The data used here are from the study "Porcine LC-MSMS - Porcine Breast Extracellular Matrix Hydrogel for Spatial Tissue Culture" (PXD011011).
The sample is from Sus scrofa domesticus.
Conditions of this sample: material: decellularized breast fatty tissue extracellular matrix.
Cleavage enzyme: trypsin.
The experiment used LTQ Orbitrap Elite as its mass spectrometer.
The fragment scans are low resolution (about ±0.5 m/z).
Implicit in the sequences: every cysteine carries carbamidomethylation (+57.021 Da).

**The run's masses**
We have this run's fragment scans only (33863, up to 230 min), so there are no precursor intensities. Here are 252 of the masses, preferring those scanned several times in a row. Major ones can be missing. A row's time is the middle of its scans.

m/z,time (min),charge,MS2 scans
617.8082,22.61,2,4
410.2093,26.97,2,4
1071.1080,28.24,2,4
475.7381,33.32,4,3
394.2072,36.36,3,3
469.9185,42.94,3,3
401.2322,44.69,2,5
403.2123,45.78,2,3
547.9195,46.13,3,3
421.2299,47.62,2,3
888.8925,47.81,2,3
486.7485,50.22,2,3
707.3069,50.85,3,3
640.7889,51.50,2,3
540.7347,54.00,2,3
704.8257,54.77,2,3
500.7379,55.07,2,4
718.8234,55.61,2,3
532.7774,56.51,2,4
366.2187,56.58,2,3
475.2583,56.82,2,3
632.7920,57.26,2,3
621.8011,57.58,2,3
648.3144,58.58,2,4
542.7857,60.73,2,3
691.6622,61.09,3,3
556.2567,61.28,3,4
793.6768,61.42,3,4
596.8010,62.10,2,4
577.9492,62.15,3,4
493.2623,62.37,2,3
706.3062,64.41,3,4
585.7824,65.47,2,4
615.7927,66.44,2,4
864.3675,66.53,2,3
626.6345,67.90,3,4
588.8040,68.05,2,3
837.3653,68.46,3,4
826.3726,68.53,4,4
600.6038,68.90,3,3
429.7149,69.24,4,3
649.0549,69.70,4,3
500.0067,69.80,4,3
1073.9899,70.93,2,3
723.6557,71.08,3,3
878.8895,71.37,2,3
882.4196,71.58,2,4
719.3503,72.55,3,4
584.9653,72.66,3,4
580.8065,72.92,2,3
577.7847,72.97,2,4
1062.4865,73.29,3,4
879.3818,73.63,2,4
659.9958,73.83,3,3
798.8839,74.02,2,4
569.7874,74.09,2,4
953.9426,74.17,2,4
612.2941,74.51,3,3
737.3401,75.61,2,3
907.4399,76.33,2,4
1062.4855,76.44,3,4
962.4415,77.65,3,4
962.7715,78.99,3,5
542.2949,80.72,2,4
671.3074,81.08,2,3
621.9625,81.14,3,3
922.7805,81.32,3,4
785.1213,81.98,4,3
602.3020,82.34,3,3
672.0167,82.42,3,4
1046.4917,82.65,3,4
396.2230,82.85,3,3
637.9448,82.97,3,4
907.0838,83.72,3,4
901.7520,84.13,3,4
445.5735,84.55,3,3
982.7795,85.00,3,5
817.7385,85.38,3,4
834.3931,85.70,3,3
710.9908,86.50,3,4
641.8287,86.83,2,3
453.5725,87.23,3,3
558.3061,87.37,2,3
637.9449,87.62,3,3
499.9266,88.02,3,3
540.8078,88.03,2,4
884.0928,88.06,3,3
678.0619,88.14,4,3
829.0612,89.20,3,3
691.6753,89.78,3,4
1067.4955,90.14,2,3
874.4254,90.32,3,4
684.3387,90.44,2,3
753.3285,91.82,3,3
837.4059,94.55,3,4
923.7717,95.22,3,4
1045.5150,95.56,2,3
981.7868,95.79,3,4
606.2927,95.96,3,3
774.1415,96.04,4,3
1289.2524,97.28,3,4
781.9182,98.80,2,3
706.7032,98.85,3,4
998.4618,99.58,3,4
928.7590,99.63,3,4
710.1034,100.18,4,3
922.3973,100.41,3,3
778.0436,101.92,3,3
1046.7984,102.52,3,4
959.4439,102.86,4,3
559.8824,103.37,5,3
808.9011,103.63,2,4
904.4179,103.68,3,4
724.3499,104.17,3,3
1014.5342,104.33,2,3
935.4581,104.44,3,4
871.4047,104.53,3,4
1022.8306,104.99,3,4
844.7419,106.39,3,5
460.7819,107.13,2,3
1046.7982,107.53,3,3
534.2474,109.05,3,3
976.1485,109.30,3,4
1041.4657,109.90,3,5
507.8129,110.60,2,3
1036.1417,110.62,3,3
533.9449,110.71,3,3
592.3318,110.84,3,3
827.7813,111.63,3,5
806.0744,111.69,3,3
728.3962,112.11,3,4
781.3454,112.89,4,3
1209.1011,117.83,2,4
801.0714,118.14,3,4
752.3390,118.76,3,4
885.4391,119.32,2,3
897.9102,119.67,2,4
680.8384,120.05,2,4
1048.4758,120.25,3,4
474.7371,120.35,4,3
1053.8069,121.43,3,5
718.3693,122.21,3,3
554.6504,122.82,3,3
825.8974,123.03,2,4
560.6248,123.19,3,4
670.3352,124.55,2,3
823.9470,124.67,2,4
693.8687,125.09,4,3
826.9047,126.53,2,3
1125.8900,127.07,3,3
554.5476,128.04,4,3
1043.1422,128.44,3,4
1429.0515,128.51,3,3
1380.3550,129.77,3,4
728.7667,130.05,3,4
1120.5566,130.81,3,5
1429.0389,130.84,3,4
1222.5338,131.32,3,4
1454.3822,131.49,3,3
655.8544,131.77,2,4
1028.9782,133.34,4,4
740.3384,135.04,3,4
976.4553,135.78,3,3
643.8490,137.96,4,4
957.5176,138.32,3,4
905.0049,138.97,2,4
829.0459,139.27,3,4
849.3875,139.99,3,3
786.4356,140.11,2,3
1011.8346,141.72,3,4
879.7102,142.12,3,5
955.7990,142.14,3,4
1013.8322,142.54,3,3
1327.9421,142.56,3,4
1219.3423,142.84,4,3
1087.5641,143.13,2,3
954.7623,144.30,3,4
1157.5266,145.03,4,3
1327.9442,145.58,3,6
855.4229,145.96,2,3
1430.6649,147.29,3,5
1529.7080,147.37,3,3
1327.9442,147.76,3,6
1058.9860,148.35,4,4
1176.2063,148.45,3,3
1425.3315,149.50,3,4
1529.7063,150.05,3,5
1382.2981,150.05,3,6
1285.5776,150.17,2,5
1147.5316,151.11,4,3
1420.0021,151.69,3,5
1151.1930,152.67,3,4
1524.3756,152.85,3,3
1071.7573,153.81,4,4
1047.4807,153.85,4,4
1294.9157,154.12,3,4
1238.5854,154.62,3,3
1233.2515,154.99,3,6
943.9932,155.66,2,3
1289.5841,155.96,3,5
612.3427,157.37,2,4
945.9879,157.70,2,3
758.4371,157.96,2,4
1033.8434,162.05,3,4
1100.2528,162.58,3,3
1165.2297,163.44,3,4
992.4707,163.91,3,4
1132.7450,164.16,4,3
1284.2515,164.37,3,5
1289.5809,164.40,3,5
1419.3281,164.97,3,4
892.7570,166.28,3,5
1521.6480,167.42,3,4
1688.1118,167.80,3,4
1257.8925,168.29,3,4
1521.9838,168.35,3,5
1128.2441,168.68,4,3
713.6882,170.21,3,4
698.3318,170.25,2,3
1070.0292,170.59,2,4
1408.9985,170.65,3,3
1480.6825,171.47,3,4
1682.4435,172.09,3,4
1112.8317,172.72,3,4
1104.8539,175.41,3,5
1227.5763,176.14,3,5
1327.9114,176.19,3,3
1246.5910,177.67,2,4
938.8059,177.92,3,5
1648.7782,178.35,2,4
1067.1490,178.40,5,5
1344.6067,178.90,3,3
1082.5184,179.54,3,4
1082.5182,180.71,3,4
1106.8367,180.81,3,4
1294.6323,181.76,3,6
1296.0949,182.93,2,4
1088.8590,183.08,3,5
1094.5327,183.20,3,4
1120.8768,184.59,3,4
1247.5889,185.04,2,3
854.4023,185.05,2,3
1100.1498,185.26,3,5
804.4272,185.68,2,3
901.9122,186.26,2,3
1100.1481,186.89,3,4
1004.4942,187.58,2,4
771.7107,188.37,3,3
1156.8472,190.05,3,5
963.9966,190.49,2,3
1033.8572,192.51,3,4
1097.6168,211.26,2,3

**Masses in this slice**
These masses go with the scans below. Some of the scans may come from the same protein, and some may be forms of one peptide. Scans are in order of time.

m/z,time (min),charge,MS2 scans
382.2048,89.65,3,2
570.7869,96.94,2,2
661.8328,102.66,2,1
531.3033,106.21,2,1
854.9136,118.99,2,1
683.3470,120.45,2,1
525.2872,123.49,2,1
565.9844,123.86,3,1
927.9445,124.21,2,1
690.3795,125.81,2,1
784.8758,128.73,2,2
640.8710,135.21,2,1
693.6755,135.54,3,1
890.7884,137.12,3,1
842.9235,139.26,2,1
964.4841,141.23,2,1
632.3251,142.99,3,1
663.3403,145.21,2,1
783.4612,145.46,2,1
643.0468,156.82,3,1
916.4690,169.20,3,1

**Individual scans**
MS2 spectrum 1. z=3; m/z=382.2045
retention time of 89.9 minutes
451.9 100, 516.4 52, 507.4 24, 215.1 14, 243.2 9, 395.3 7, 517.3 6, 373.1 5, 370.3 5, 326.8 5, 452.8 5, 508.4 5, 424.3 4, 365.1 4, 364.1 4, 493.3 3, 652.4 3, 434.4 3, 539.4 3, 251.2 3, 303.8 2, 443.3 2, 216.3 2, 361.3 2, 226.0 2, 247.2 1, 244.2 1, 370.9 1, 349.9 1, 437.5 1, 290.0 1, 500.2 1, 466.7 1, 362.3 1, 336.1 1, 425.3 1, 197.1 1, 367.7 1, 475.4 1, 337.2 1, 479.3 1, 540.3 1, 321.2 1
Possible identities: {"LELHLDYNK": 0.99}
Assignments:
* 215.1 = a2
* 243.2 = b2
* 303.8 = b5²⁺
* 326.8 = y5²⁺
* 395.3 = y6²⁺
* 424.3 = y3
* 425.3 = y3 isotope
* 451.9 = y7²⁺
* 493.3 = b4
* 507.4 = y8-H2O²⁺
* 516.4 = y8²⁺
* 539.4 = y4
* 540.3 = y4 isotope
* 652.4 = y5

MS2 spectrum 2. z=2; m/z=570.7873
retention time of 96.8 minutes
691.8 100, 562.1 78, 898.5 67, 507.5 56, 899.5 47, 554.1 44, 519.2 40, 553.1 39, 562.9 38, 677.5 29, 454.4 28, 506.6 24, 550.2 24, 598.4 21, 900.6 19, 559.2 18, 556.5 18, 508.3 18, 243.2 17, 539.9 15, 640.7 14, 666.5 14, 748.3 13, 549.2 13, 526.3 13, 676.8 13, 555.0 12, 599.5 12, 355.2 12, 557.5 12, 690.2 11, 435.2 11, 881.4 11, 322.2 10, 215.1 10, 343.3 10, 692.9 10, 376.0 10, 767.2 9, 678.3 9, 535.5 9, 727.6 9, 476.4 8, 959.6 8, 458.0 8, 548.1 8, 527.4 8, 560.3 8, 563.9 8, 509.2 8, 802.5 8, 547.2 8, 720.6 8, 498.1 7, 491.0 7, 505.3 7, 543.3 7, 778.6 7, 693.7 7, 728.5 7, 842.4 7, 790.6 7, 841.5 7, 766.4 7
Possible identities: {"IEGNEYIFR": 0.50, "LEGNEYIFR": 0.50}
Leucine and isoleucine cannot be told apart here.
Assignments, assuming the first:
* 215.1 = a2
* 243.2 = b2
* 322.2 = y2
* 435.2 = y3
* 526.3 = b5-NH3
* 543.3 = b5
* 562.1 = prec-H2O²⁺
* 598.4 = y4
* 727.6 = y5
* 802.5 = b7-NH3
* 841.5 = y6
* 881.4 = y7-NH3
* 898.5 = y7
* 899.5 = y7 isotope

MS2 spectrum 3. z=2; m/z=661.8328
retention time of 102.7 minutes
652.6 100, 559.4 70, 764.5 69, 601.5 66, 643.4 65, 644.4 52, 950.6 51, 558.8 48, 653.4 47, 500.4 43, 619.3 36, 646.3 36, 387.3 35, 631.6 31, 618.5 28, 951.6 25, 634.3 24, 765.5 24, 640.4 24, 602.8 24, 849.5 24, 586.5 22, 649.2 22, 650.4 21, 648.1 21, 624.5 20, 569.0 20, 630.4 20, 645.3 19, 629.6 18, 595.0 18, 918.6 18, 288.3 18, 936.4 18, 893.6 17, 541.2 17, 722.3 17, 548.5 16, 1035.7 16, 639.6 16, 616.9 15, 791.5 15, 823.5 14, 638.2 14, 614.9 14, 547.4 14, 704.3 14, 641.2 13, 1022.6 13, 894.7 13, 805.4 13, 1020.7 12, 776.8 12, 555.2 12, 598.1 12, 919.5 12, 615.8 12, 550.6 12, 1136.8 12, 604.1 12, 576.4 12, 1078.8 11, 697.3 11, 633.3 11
Possible identities: {"ADDAGEYTIVIR": 0.99}
Assignments:
* 288.3 = y2
* 387.3 = y3
* 500.4 = y4
* 541.2 = b6-H2O
* 569.0 = y10²⁺
* 601.5 = y5
* 652.6 = prec-H2O²⁺
* 704.3 = b7-H2O
* 722.3 = b7
* 764.5 = y6
* 765.5 = y6 isotope
* 805.4 = b8-H2O
* 893.6 = y7
* 936.4 = b9
* 950.6 = y8
* 951.6 = y8 isotope

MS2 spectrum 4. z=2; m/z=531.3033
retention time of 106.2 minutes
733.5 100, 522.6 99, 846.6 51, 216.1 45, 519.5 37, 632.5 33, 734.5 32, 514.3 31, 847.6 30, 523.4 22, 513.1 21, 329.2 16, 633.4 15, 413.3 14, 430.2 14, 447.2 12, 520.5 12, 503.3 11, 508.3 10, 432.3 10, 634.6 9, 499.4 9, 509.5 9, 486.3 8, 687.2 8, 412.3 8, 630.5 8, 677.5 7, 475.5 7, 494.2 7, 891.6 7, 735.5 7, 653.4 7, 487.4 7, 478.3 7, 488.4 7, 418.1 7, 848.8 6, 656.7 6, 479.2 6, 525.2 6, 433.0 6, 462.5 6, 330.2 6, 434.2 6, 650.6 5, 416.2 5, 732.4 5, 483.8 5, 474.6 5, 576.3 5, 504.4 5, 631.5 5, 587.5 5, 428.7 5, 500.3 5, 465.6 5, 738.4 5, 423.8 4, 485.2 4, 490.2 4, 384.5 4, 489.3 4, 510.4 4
Possible identities: {"TNITISWVK": 0.99}
Assignments:
* 216.1 = b2
* 329.2 = b3
* 412.3 = b4-H2O
* 413.3 = b4-NH3
* 423.8 = y7²⁺
* 430.2 = b4
* 432.3 = y3
* 519.5 = y4
* 520.5 = y4 isotope
* 522.6 = prec-H2O²⁺
* 630.5 = b6
* 632.5 = y5
* 633.4 = y5 isotope
* 733.5 = y6
* 734.5 = y6 isotope
* 846.6 = y7
* 847.6 = y7 isotope

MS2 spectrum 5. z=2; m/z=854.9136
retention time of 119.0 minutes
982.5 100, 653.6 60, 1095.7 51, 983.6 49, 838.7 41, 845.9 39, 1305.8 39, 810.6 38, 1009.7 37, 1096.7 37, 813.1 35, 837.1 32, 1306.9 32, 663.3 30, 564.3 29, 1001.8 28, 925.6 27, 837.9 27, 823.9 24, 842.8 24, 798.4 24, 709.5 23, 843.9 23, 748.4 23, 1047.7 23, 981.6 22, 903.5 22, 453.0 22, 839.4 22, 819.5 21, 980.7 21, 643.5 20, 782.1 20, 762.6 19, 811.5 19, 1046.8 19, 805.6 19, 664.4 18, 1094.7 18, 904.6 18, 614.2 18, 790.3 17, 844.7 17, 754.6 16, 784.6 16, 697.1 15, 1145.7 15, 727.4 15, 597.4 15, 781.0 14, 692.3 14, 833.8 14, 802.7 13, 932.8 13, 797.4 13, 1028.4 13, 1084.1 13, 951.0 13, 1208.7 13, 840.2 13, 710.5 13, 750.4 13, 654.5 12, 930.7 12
Possible identities: {"SDGGSPILGYVVECQK": 0.99}
Assignments:
* 564.3 = y4
* 653.6 = y11²⁺
* 663.3 = y5
* 697.1 = y12²⁺
* 709.5 = b8-H2O
* 710.5 = b8-H2O isotope
* 727.4 = b8
* 762.6 = y6
* 845.9 = prec-H2O²⁺
* 925.6 = y7
* 982.5 = y8
* 983.6 = y8 isotope
* 1095.7 = y9
* 1096.7 = y9 isotope
* 1145.7 = b12
* 1208.7 = y10
* 1305.8 = y11
* 1306.9 = y11 isotope

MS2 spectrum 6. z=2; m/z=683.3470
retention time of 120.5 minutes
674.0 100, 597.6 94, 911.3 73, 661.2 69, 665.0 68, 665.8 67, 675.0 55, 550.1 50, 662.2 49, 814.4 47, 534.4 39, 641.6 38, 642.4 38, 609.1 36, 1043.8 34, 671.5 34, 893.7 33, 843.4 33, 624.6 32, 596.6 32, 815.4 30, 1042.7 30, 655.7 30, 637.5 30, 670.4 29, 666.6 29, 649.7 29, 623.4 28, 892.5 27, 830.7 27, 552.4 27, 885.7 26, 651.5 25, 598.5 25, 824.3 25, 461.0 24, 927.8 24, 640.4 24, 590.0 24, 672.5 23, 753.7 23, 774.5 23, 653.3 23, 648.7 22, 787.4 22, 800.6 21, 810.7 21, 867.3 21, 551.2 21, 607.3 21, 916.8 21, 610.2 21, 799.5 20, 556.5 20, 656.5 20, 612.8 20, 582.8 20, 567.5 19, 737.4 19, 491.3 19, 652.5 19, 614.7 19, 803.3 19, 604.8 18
Possible identities: {"HWDLPLIDGGSR": 0.98}
Assignments:
* 491.3 = y5
* 552.4 = b4
* 814.4 = y8
* 815.4 = y8 isotope
* 1042.7 = y10

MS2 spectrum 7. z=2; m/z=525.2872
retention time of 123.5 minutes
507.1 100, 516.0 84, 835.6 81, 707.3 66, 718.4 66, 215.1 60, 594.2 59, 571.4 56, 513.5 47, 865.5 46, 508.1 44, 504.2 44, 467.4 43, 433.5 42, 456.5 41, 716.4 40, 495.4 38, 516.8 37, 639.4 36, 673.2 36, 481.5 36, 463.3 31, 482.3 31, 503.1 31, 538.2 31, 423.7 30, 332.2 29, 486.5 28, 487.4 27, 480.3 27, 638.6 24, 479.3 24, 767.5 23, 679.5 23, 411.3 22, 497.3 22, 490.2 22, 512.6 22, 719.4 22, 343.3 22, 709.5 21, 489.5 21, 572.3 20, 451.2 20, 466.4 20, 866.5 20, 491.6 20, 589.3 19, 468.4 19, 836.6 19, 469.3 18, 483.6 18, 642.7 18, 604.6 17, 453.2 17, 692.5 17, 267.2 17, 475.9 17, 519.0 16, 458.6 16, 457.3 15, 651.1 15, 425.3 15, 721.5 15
Possible identities: {"SPFFDIKPV": 0.99}
Assignments:
* 215.1 = y2
* 332.2 = b3
* 343.3 = y3
* 433.5 = y7²⁺
* 451.2 = a4
* 456.5 = y4
* 457.3 = y4 isotope
* 479.3 = b4
* 516.0 = prec-H2O²⁺
* 571.4 = y5
* 572.3 = y5 isotope
* 594.2 = b5
* 707.3 = b6
* 718.4 = y6
* 719.4 = y6 isotope
* 835.6 = b7
* 836.6 = b7 isotope
* 865.5 = y7
* 866.5 = y7 isotope

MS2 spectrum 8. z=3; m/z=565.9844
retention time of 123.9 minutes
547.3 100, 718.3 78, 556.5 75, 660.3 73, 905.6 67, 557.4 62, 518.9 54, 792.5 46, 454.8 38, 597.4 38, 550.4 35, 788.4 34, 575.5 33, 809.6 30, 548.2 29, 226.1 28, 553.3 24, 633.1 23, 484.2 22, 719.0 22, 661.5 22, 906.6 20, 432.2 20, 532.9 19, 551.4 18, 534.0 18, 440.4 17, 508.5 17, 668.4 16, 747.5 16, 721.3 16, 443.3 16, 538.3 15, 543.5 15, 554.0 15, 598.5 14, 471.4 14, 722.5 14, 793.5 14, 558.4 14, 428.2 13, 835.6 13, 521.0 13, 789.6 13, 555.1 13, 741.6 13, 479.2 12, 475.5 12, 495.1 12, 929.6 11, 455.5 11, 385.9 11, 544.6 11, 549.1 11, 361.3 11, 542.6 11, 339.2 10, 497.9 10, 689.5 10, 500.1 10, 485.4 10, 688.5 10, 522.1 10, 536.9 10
Possible identities: {"DRIVLPDVQLDASVR": 0.99}
Assignments:
* 361.3 = y3
* 432.2 = y4
* 454.8 = b8²⁺
* 484.2 = b4
* 518.9 = b9²⁺
* 547.3 = y5
* 548.2 = y5 isotope
* 550.4 = y10²⁺
* 575.5 = b10²⁺
* 597.4 = b5
* 598.5 = b5 isotope
* 660.3 = y6
* 661.5 = y6 isotope
* 668.4 = b12²⁺
* 788.4 = y7
* 789.6 = y7 isotope
* 809.6 = b7

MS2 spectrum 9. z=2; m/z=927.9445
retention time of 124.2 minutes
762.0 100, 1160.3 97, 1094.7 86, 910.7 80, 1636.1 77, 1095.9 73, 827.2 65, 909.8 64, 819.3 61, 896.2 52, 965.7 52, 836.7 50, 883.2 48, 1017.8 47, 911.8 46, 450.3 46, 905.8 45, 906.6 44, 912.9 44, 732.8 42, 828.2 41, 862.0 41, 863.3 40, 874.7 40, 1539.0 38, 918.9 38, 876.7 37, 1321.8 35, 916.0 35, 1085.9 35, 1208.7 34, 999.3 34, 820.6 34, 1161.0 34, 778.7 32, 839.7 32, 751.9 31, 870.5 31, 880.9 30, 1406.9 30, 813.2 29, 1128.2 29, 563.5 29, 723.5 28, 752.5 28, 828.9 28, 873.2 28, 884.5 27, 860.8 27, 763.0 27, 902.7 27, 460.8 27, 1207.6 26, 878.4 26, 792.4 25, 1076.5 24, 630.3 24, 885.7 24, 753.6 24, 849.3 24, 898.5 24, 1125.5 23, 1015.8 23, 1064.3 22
Possible identities: {"SMVSENLEECIITTTK": 0.99}
Assignments:
* 450.3 = y4
* 563.5 = y5
* 630.3 = b6-H2O
* 819.3 = y14²⁺
* 836.7 = y7
* 918.9 = prec-H2O²⁺
* 965.7 = y8
* 1094.7 = y9
* 1095.9 = y9 isotope
* 1207.6 = y10
* 1321.8 = y11

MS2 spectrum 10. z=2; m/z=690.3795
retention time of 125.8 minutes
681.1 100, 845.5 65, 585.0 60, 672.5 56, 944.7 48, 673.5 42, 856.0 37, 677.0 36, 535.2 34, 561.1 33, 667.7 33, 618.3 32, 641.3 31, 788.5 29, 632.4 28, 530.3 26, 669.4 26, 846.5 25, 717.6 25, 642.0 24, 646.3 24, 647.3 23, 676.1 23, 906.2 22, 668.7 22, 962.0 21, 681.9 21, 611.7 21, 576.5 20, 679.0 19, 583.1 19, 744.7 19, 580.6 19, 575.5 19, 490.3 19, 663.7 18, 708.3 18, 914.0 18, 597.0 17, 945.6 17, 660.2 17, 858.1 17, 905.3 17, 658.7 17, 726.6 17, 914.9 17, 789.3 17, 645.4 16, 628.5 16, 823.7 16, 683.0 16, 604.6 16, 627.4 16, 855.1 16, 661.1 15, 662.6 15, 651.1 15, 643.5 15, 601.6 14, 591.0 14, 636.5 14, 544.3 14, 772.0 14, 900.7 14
Possible identities: {"SANYVTTLEILR": 0.98}
Assignments:
* 530.3 = y4
* 535.2 = b5
* 618.3 = b6-H2O
* 643.5 = y5
* 681.1 = prec-H2O²⁺
* 845.5 = y7
* 846.5 = y7 isotope
* 944.7 = y8
* 945.6 = y8 isotope

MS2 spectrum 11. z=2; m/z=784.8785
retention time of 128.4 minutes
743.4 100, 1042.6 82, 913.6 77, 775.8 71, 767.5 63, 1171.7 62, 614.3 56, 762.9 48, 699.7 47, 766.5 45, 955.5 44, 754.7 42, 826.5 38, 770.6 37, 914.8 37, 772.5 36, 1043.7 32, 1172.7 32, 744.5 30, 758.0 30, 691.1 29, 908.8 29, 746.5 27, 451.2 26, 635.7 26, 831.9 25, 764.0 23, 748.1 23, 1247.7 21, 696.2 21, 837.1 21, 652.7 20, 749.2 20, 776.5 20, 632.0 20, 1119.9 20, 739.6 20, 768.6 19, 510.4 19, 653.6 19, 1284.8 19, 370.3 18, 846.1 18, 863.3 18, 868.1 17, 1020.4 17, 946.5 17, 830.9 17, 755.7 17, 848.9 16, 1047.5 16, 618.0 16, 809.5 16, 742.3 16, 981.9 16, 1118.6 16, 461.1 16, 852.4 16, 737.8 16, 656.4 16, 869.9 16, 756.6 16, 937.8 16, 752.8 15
Possible identities: {"AVNLEEGIEYEFR": 0.90}
Assignments:
* 370.3 = a4
* 451.2 = y3
* 510.4 = b5-NH3
* 614.3 = y4
* 656.4 = b6
* 743.4 = y5
* 744.5 = y5 isotope
* 775.8 = prec-H2O²⁺
* 809.5 = b8-NH3
* 826.5 = b8
* 913.6 = y7
* 914.8 = y7 isotope
* 955.5 = b9
* 1042.6 = y8
* 1043.7 = y8 isotope
* 1118.6 = b10
* 1171.7 = y9
* 1172.7 = y9 isotope
* 1247.7 = b11
* 1284.8 = y10

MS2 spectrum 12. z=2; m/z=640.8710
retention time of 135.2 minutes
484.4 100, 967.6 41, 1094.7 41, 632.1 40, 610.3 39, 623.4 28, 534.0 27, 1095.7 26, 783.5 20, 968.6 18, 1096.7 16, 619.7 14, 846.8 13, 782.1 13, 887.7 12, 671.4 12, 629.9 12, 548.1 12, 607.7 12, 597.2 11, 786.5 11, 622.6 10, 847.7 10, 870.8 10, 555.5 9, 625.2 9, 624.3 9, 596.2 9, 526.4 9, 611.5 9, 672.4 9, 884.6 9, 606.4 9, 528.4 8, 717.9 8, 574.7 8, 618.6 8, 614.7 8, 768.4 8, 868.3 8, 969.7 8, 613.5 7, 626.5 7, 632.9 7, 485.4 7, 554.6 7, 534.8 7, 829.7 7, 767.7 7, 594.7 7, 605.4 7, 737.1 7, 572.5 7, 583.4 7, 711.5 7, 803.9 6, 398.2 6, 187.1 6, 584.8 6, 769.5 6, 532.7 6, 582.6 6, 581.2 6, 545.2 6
Possible identities: {"VDVPFIGRPIPA": 0.99}
Assignments:
* 484.4 = y9²⁺
* 534.0 = y10²⁺
* 548.1 = b10²⁺
* 610.3 = y6
* 632.1 = prec-H2O²⁺
* 671.4 = b6
* 870.8 = y8
* 884.6 = b8
* 967.6 = y9
* 968.6 = y9 isotope
* 1094.7 = b10
* 1095.7 = b10 isotope

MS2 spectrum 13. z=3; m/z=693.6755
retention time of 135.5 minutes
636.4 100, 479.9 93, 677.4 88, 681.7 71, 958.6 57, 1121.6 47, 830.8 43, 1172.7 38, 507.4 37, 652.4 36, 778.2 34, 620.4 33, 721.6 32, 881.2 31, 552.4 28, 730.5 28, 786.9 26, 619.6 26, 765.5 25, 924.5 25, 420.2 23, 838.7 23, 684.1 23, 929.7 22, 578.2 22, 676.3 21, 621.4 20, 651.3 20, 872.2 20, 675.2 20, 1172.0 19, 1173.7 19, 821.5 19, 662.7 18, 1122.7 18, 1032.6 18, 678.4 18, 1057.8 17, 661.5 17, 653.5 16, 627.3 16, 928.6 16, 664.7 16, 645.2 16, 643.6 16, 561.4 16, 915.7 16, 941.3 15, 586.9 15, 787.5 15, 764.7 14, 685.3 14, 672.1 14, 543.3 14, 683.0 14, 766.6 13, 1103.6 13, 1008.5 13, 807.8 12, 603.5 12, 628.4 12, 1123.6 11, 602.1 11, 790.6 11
Possible identities: {"EDAGHYSFTIPALGLSTSGR": 0.99}
Assignments:
* 420.2 = y4
* 479.9 = y10²⁺
* 507.4 = y5
* 552.4 = b10-H2O²⁺
* 561.4 = b10²⁺
* 586.9 = y12²⁺
* 620.4 = y6
* 636.4 = b12-H2O²⁺
* 677.4 = y7
* 678.4 = y7 isotope
* 721.6 = b14-H2O²⁺
* 730.5 = b14²⁺
* 786.9 = b15²⁺
* 790.6 = y8
* 830.8 = b16²⁺
* 881.2 = b17²⁺
* 924.5 = b18²⁺
* 958.6 = y10
* 1008.5 = b9
* 1121.6 = b10
* 1122.7 = b10 isotope
* 1172.7 = y12
* 1173.7 = y12 isotope

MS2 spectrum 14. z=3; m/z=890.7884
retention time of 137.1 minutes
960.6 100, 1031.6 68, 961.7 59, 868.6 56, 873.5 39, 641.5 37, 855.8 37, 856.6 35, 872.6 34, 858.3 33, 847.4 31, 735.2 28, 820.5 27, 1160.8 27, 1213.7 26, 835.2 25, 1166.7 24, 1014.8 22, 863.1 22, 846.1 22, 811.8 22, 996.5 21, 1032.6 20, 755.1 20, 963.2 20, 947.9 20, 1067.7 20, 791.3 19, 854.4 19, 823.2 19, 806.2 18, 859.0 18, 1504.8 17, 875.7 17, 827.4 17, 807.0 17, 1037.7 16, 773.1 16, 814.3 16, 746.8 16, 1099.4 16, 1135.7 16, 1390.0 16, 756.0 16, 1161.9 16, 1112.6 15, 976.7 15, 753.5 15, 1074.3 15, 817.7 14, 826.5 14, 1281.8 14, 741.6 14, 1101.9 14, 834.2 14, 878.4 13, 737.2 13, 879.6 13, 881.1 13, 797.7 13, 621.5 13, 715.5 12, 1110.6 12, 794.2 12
Possible identities: {"PSKPTDEIQAVDTQEAPEIFLDVK": 0.99}
Assignments:
* 621.5 = y5
* 641.5 = b12²⁺
* 820.5 = b15²⁺
* 855.8 = b16²⁺
* 868.6 = b8
* 960.6 = y8
* 961.7 = y8 isotope
* 996.5 = b9
* 1031.6 = y9
* 1032.6 = y9 isotope
* 1067.7 = b10
* 1099.4 = b20²⁺
* 1160.8 = y10
* 1161.9 = y10 isotope
* 1166.7 = b11
* 1281.8 = b12
* 1390.0 = y12
* 1504.8 = y13

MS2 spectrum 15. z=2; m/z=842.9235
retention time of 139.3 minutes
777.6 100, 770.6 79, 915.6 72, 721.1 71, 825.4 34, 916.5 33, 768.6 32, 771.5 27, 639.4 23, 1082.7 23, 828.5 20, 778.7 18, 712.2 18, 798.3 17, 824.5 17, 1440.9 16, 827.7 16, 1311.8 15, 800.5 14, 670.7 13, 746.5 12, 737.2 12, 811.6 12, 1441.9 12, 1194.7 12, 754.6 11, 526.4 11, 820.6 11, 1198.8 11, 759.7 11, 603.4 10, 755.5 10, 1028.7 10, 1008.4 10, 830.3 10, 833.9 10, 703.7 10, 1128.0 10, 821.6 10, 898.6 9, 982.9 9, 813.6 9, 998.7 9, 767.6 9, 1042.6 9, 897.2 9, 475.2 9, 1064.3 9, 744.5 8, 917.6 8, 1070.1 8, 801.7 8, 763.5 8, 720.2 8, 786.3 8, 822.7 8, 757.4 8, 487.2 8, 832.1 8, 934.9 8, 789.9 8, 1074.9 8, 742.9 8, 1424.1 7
Possible identities: {"DPFDKPSQPGELEIL": 0.99}
Assignments:
* 475.2 = b4
* 603.4 = b5
* 721.1 = b13²⁺
* 737.2 = y13²⁺
* 768.6 = b14-H2O²⁺
* 770.6 = y7
* 771.5 = y7 isotope
* 777.6 = b14²⁺
* 898.6 = y8
* 915.6 = b8
* 916.5 = b8 isotope
* 1082.7 = y10
* 1198.8 = b11
* 1311.8 = b12
* 1440.9 = b13
* 1441.9 = b13 isotope

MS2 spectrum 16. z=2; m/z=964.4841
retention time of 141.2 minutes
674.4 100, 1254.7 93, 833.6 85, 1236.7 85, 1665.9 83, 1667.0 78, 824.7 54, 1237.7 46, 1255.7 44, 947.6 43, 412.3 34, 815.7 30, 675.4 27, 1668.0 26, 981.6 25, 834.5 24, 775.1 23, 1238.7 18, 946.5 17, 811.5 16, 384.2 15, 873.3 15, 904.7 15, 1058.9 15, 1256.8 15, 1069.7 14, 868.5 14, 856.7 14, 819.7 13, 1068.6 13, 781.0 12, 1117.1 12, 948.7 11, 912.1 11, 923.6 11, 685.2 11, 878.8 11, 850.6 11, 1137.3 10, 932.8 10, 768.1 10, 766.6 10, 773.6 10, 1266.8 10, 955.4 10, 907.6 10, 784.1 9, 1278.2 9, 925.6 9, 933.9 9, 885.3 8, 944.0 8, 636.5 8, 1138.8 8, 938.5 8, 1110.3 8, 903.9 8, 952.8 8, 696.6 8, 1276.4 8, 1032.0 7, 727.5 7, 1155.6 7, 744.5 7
Possible identities: {"VVHCSDLGLSSVPSNIPF": 0.90}
Assignments:
* 674.4 = y6
* 675.4 = y6 isotope
* 773.6 = y7
* 811.5 = b7
* 833.6 = b16²⁺
* 850.6 = b8-H2O
* 856.7 = y16-H2O²⁺
* 868.5 = b8
* 947.6 = y9
* 948.7 = y9 isotope
* 955.4 = prec-H2O²⁺
* 981.6 = b9
* 1068.6 = b10
* 1155.6 = b11
* 1236.7 = b12-H2O
* 1237.7 = b12-H2O isotope
* 1254.7 = b12
* 1255.7 = b12 isotope
* 1665.9 = b16
* 1667.0 = b16 isotope

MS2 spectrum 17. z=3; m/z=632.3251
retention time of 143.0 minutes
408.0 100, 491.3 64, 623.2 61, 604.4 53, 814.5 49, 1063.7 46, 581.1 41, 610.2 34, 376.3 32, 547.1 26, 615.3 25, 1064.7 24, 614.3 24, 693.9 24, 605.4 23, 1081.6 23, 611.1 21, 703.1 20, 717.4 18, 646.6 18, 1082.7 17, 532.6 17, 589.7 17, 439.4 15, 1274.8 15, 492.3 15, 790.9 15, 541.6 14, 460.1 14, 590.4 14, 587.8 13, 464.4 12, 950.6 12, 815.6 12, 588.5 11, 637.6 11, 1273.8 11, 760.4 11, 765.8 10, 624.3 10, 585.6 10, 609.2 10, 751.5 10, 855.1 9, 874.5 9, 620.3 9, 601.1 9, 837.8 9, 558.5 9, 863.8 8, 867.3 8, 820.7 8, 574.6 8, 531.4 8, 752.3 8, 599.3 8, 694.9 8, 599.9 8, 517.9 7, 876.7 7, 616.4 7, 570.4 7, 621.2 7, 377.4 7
Relative to scan 6, this peptide measures about 529.27 Da heavier. Shared peaks include that scan's y5 and y8. Shifted by that mass: scan 6's b4 to 1081.6 (b9 here).
Possible identities: {"ESVTLHWDLPLIDGGSR": 0.90}
Assignments:
* 376.3 = y4
* 377.4 = y4 isotope
* 408.0 = y8²⁺
* 464.4 = y9²⁺
* 491.3 = y5
* 492.3 = y5 isotope
* 532.6 = b9-H2O²⁺
* 541.6 = b9²⁺
* 581.1 = b10-H2O²⁺
* 589.7 = y16³⁺ or b10²⁺
* 604.4 = y6
* 605.4 = y6 isotope
* 637.6 = b11-H2O²⁺
* 646.6 = b11²⁺
* 693.9 = b12-H2O²⁺
* 703.1 = b12²⁺
* 717.4 = y7
* 751.5 = b13-H2O²⁺
* 760.4 = b13²⁺
* 814.5 = y8
* 815.6 = y8 isotope
* 1081.6 = b9
* 1082.7 = b9 isotope
* 1273.8 = b11-H2O

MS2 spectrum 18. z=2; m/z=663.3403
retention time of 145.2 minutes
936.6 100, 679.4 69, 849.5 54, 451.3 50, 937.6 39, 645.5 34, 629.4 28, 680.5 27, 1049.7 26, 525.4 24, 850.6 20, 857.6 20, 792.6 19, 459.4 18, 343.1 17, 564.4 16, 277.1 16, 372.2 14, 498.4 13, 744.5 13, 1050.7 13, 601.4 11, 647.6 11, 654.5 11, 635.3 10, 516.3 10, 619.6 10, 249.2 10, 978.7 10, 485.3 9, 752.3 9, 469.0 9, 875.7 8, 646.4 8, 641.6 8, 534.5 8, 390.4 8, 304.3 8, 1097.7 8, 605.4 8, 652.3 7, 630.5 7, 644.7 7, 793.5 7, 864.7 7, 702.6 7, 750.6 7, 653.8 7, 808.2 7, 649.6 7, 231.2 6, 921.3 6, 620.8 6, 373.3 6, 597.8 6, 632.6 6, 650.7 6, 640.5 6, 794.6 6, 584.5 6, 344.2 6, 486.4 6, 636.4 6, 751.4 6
Possible identities: {"EFISGLDIFER": 0.99}
Assignments:
* 249.2 = a2
* 277.1 = b2
* 304.3 = y2
* 372.2 = b3-H2O
* 390.4 = b3
* 451.3 = y3
* 459.4 = b4-H2O
* 469.0 = y8²⁺
* 516.3 = b5-H2O or y9-H2O²⁺
* 525.4 = y9²⁺
* 534.5 = b5
* 564.4 = y4
* 629.4 = b6-H2O
* 630.5 = b6-H2O isotope
* 647.6 = b6
* 654.5 = prec-H2O²⁺
* 679.4 = y5
* 680.5 = y5 isotope
* 744.5 = b7-H2O
* 792.6 = y6
* 793.5 = y6 isotope
* 849.5 = y7
* 850.6 = y7 isotope
* 936.6 = y8
* 937.6 = y8 isotope
* 1049.7 = y9
* 1050.7 = y9 isotope

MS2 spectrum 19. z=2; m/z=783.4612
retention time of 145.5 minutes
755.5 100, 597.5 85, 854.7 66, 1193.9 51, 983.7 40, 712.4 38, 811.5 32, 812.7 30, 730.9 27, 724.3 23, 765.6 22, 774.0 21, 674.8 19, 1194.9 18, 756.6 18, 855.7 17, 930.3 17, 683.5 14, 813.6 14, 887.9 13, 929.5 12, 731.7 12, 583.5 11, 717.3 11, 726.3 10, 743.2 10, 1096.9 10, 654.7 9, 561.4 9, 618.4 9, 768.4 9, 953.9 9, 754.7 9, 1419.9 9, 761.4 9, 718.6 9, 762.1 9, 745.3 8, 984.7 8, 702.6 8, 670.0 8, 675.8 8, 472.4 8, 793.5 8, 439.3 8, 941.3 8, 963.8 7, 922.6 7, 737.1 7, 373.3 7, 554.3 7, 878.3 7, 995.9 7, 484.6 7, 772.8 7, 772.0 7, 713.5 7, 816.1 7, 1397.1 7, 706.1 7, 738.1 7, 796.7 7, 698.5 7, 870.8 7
Possible identities: {"GISDPLEVPSVVIIK": 0.99}
Assignments:
* 472.4 = y4
* 583.5 = b6
* 597.5 = y11²⁺
* 698.5 = y13²⁺
* 712.4 = b7
* 713.5 = b7 isotope
* 755.5 = y7
* 756.6 = y7 isotope
* 793.5 = b8-H2O
* 811.5 = b8
* 854.7 = y8
* 855.7 = y8 isotope
* 983.7 = y9
* 984.7 = y9 isotope
* 1096.9 = y10
* 1193.9 = y11
* 1194.9 = y11 isotope
* 1419.9 = b14

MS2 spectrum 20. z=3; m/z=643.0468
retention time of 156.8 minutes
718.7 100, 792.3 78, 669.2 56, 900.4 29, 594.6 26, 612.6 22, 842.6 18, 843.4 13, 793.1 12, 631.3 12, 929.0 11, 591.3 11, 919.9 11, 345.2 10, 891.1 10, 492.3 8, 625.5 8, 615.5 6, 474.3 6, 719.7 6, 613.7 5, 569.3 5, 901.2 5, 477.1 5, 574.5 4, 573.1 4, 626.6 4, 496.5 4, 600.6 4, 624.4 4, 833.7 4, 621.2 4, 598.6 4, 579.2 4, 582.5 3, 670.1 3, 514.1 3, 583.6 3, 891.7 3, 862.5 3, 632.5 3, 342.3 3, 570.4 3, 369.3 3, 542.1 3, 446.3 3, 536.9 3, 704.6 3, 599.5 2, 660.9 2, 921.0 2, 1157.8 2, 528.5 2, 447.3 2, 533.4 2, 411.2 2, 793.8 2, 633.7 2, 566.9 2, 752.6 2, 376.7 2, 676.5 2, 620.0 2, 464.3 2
Possible identities: {"AGDTFVLSAISILGKPLPK": 0.99}
Assignments:
* 345.2 = b4
* 474.3 = b5-H2O
* 492.3 = b5
* 533.4 = y10²⁺
* 582.5 = y5
* 591.3 = b6
* 612.6 = y12²⁺
* 669.2 = y13²⁺
* 704.6 = b7
* 718.7 = y14²⁺
* 752.6 = y7
* 792.3 = y15²⁺
* 842.6 = y16²⁺ or b17²⁺
* 862.5 = b9
* 891.1 = b18²⁺ or y17-H2O²⁺
* 900.4 = y17²⁺
* 919.9 = y18-H2O²⁺ or y18-NH3²⁺
* 929.0 = y18²⁺

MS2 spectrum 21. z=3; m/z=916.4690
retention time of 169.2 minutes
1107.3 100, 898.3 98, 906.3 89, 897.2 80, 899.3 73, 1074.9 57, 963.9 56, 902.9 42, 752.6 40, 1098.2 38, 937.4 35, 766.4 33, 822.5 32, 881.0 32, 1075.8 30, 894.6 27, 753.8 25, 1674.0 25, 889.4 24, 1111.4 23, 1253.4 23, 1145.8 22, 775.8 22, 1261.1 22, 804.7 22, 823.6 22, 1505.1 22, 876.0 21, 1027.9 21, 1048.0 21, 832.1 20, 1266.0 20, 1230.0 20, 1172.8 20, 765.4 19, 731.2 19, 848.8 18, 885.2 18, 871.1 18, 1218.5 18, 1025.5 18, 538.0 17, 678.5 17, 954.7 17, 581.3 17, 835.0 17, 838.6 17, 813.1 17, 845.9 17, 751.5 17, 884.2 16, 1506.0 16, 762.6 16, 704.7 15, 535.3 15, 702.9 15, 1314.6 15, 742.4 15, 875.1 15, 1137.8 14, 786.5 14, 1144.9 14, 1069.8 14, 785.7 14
Possible identities: {"NSAYVTWDPPIIDGGSPIINYVVEK": 0.90}
Assignments:
* 535.3 = b5
* 538.0 = y9²⁺
* 751.5 = y6
* 752.6 = y14²⁺
* 765.4 = b14²⁺
* 822.5 = b7
* 823.6 = b7 isotope
* 906.3 = y17²⁺
* 937.4 = b8
* 963.9 = y18²⁺
* 1074.9 = y9
* 1075.8 = y9 isotope
* 1107.3 = y20²⁺
* 1137.8 = b21²⁺
* 1674.0 = b16

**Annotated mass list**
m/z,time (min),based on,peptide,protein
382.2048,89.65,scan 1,LELHLDYNK,ASPN
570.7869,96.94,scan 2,IEGNEYIFR (I or L uncertain),Titin (A0A8D0P1X1)
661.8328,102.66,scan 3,ADDAGEYTIVIR,Titin (A0A8D0P1X1)
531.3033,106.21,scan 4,TNITISWVK,Titin (A0A8D0P1X1)
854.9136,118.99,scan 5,SDGGSPILGYVVECQK,Titin (A0A8D0P1X1)
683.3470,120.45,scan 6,HWDLPLIDGGSR,Titin (A0A8D0P1X1)
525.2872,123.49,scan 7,SPFFDIKPV,a variant or close relative of Titin (A0A8D0P1X1)
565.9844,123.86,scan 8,DRIVLPDVQLDASVR,Titin (A0A8D0P1X1)
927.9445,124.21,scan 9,SMVSENLEECIITTTK,Titin (A0A8D0P1X1)
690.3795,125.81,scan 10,SANYVTTLEILR,Titin (A0A8D0P1X1)
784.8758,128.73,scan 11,AVNLEEGIEYEFR,Titin (A0A8D0P1X1)
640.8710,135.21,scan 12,VDVPFIGRPIPA,Titin (A0A8D0P1X1)
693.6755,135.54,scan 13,EDAGHYSFTIPALGLSTSGR,Titin (A0A8D0P1X1)
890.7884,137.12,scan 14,PSKPTDEIQAVDTQEAPEIFLDVK,Titin (A0A8D0P1X1)
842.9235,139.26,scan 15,DPFDKPSQPGELEIL,Titin (A0A8D0P1X1)
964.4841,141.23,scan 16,VVHCSDLGLSSVPSNIPF,ASPN
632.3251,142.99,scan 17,ESVTLHWDLPLIDGGSR,Titin (A0A8D0P1X1)
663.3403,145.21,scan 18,EFISGLDIFER,Titin (A0A8D0P1X1)
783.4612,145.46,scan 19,GISDPLEVPSVVIIK,Titin (A0A8D0P1X1)
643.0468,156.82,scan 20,AGDTFVLSAISILGKPLPK,Titin (A0A8D0P1X1)
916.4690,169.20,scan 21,NSAYVTWDPPIIDGGSPIINYVVEK,Titin (A0A8D0P1X1)

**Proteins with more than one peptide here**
- Scans 1 and 16: 2 peptides of Asporin (ASPN, A0A8D1VZA0). These scans cover residues 75-92 and 234-242 of its 370 residues.
- Scans 2, 3, 4, 5, 6, 7, 8, 9, 10, 11, 12, 13, 14, 15, 17, 18, 19, 20 and 21: 19 peptides of Titin (A0A8D0P1X1) or of its close relatives.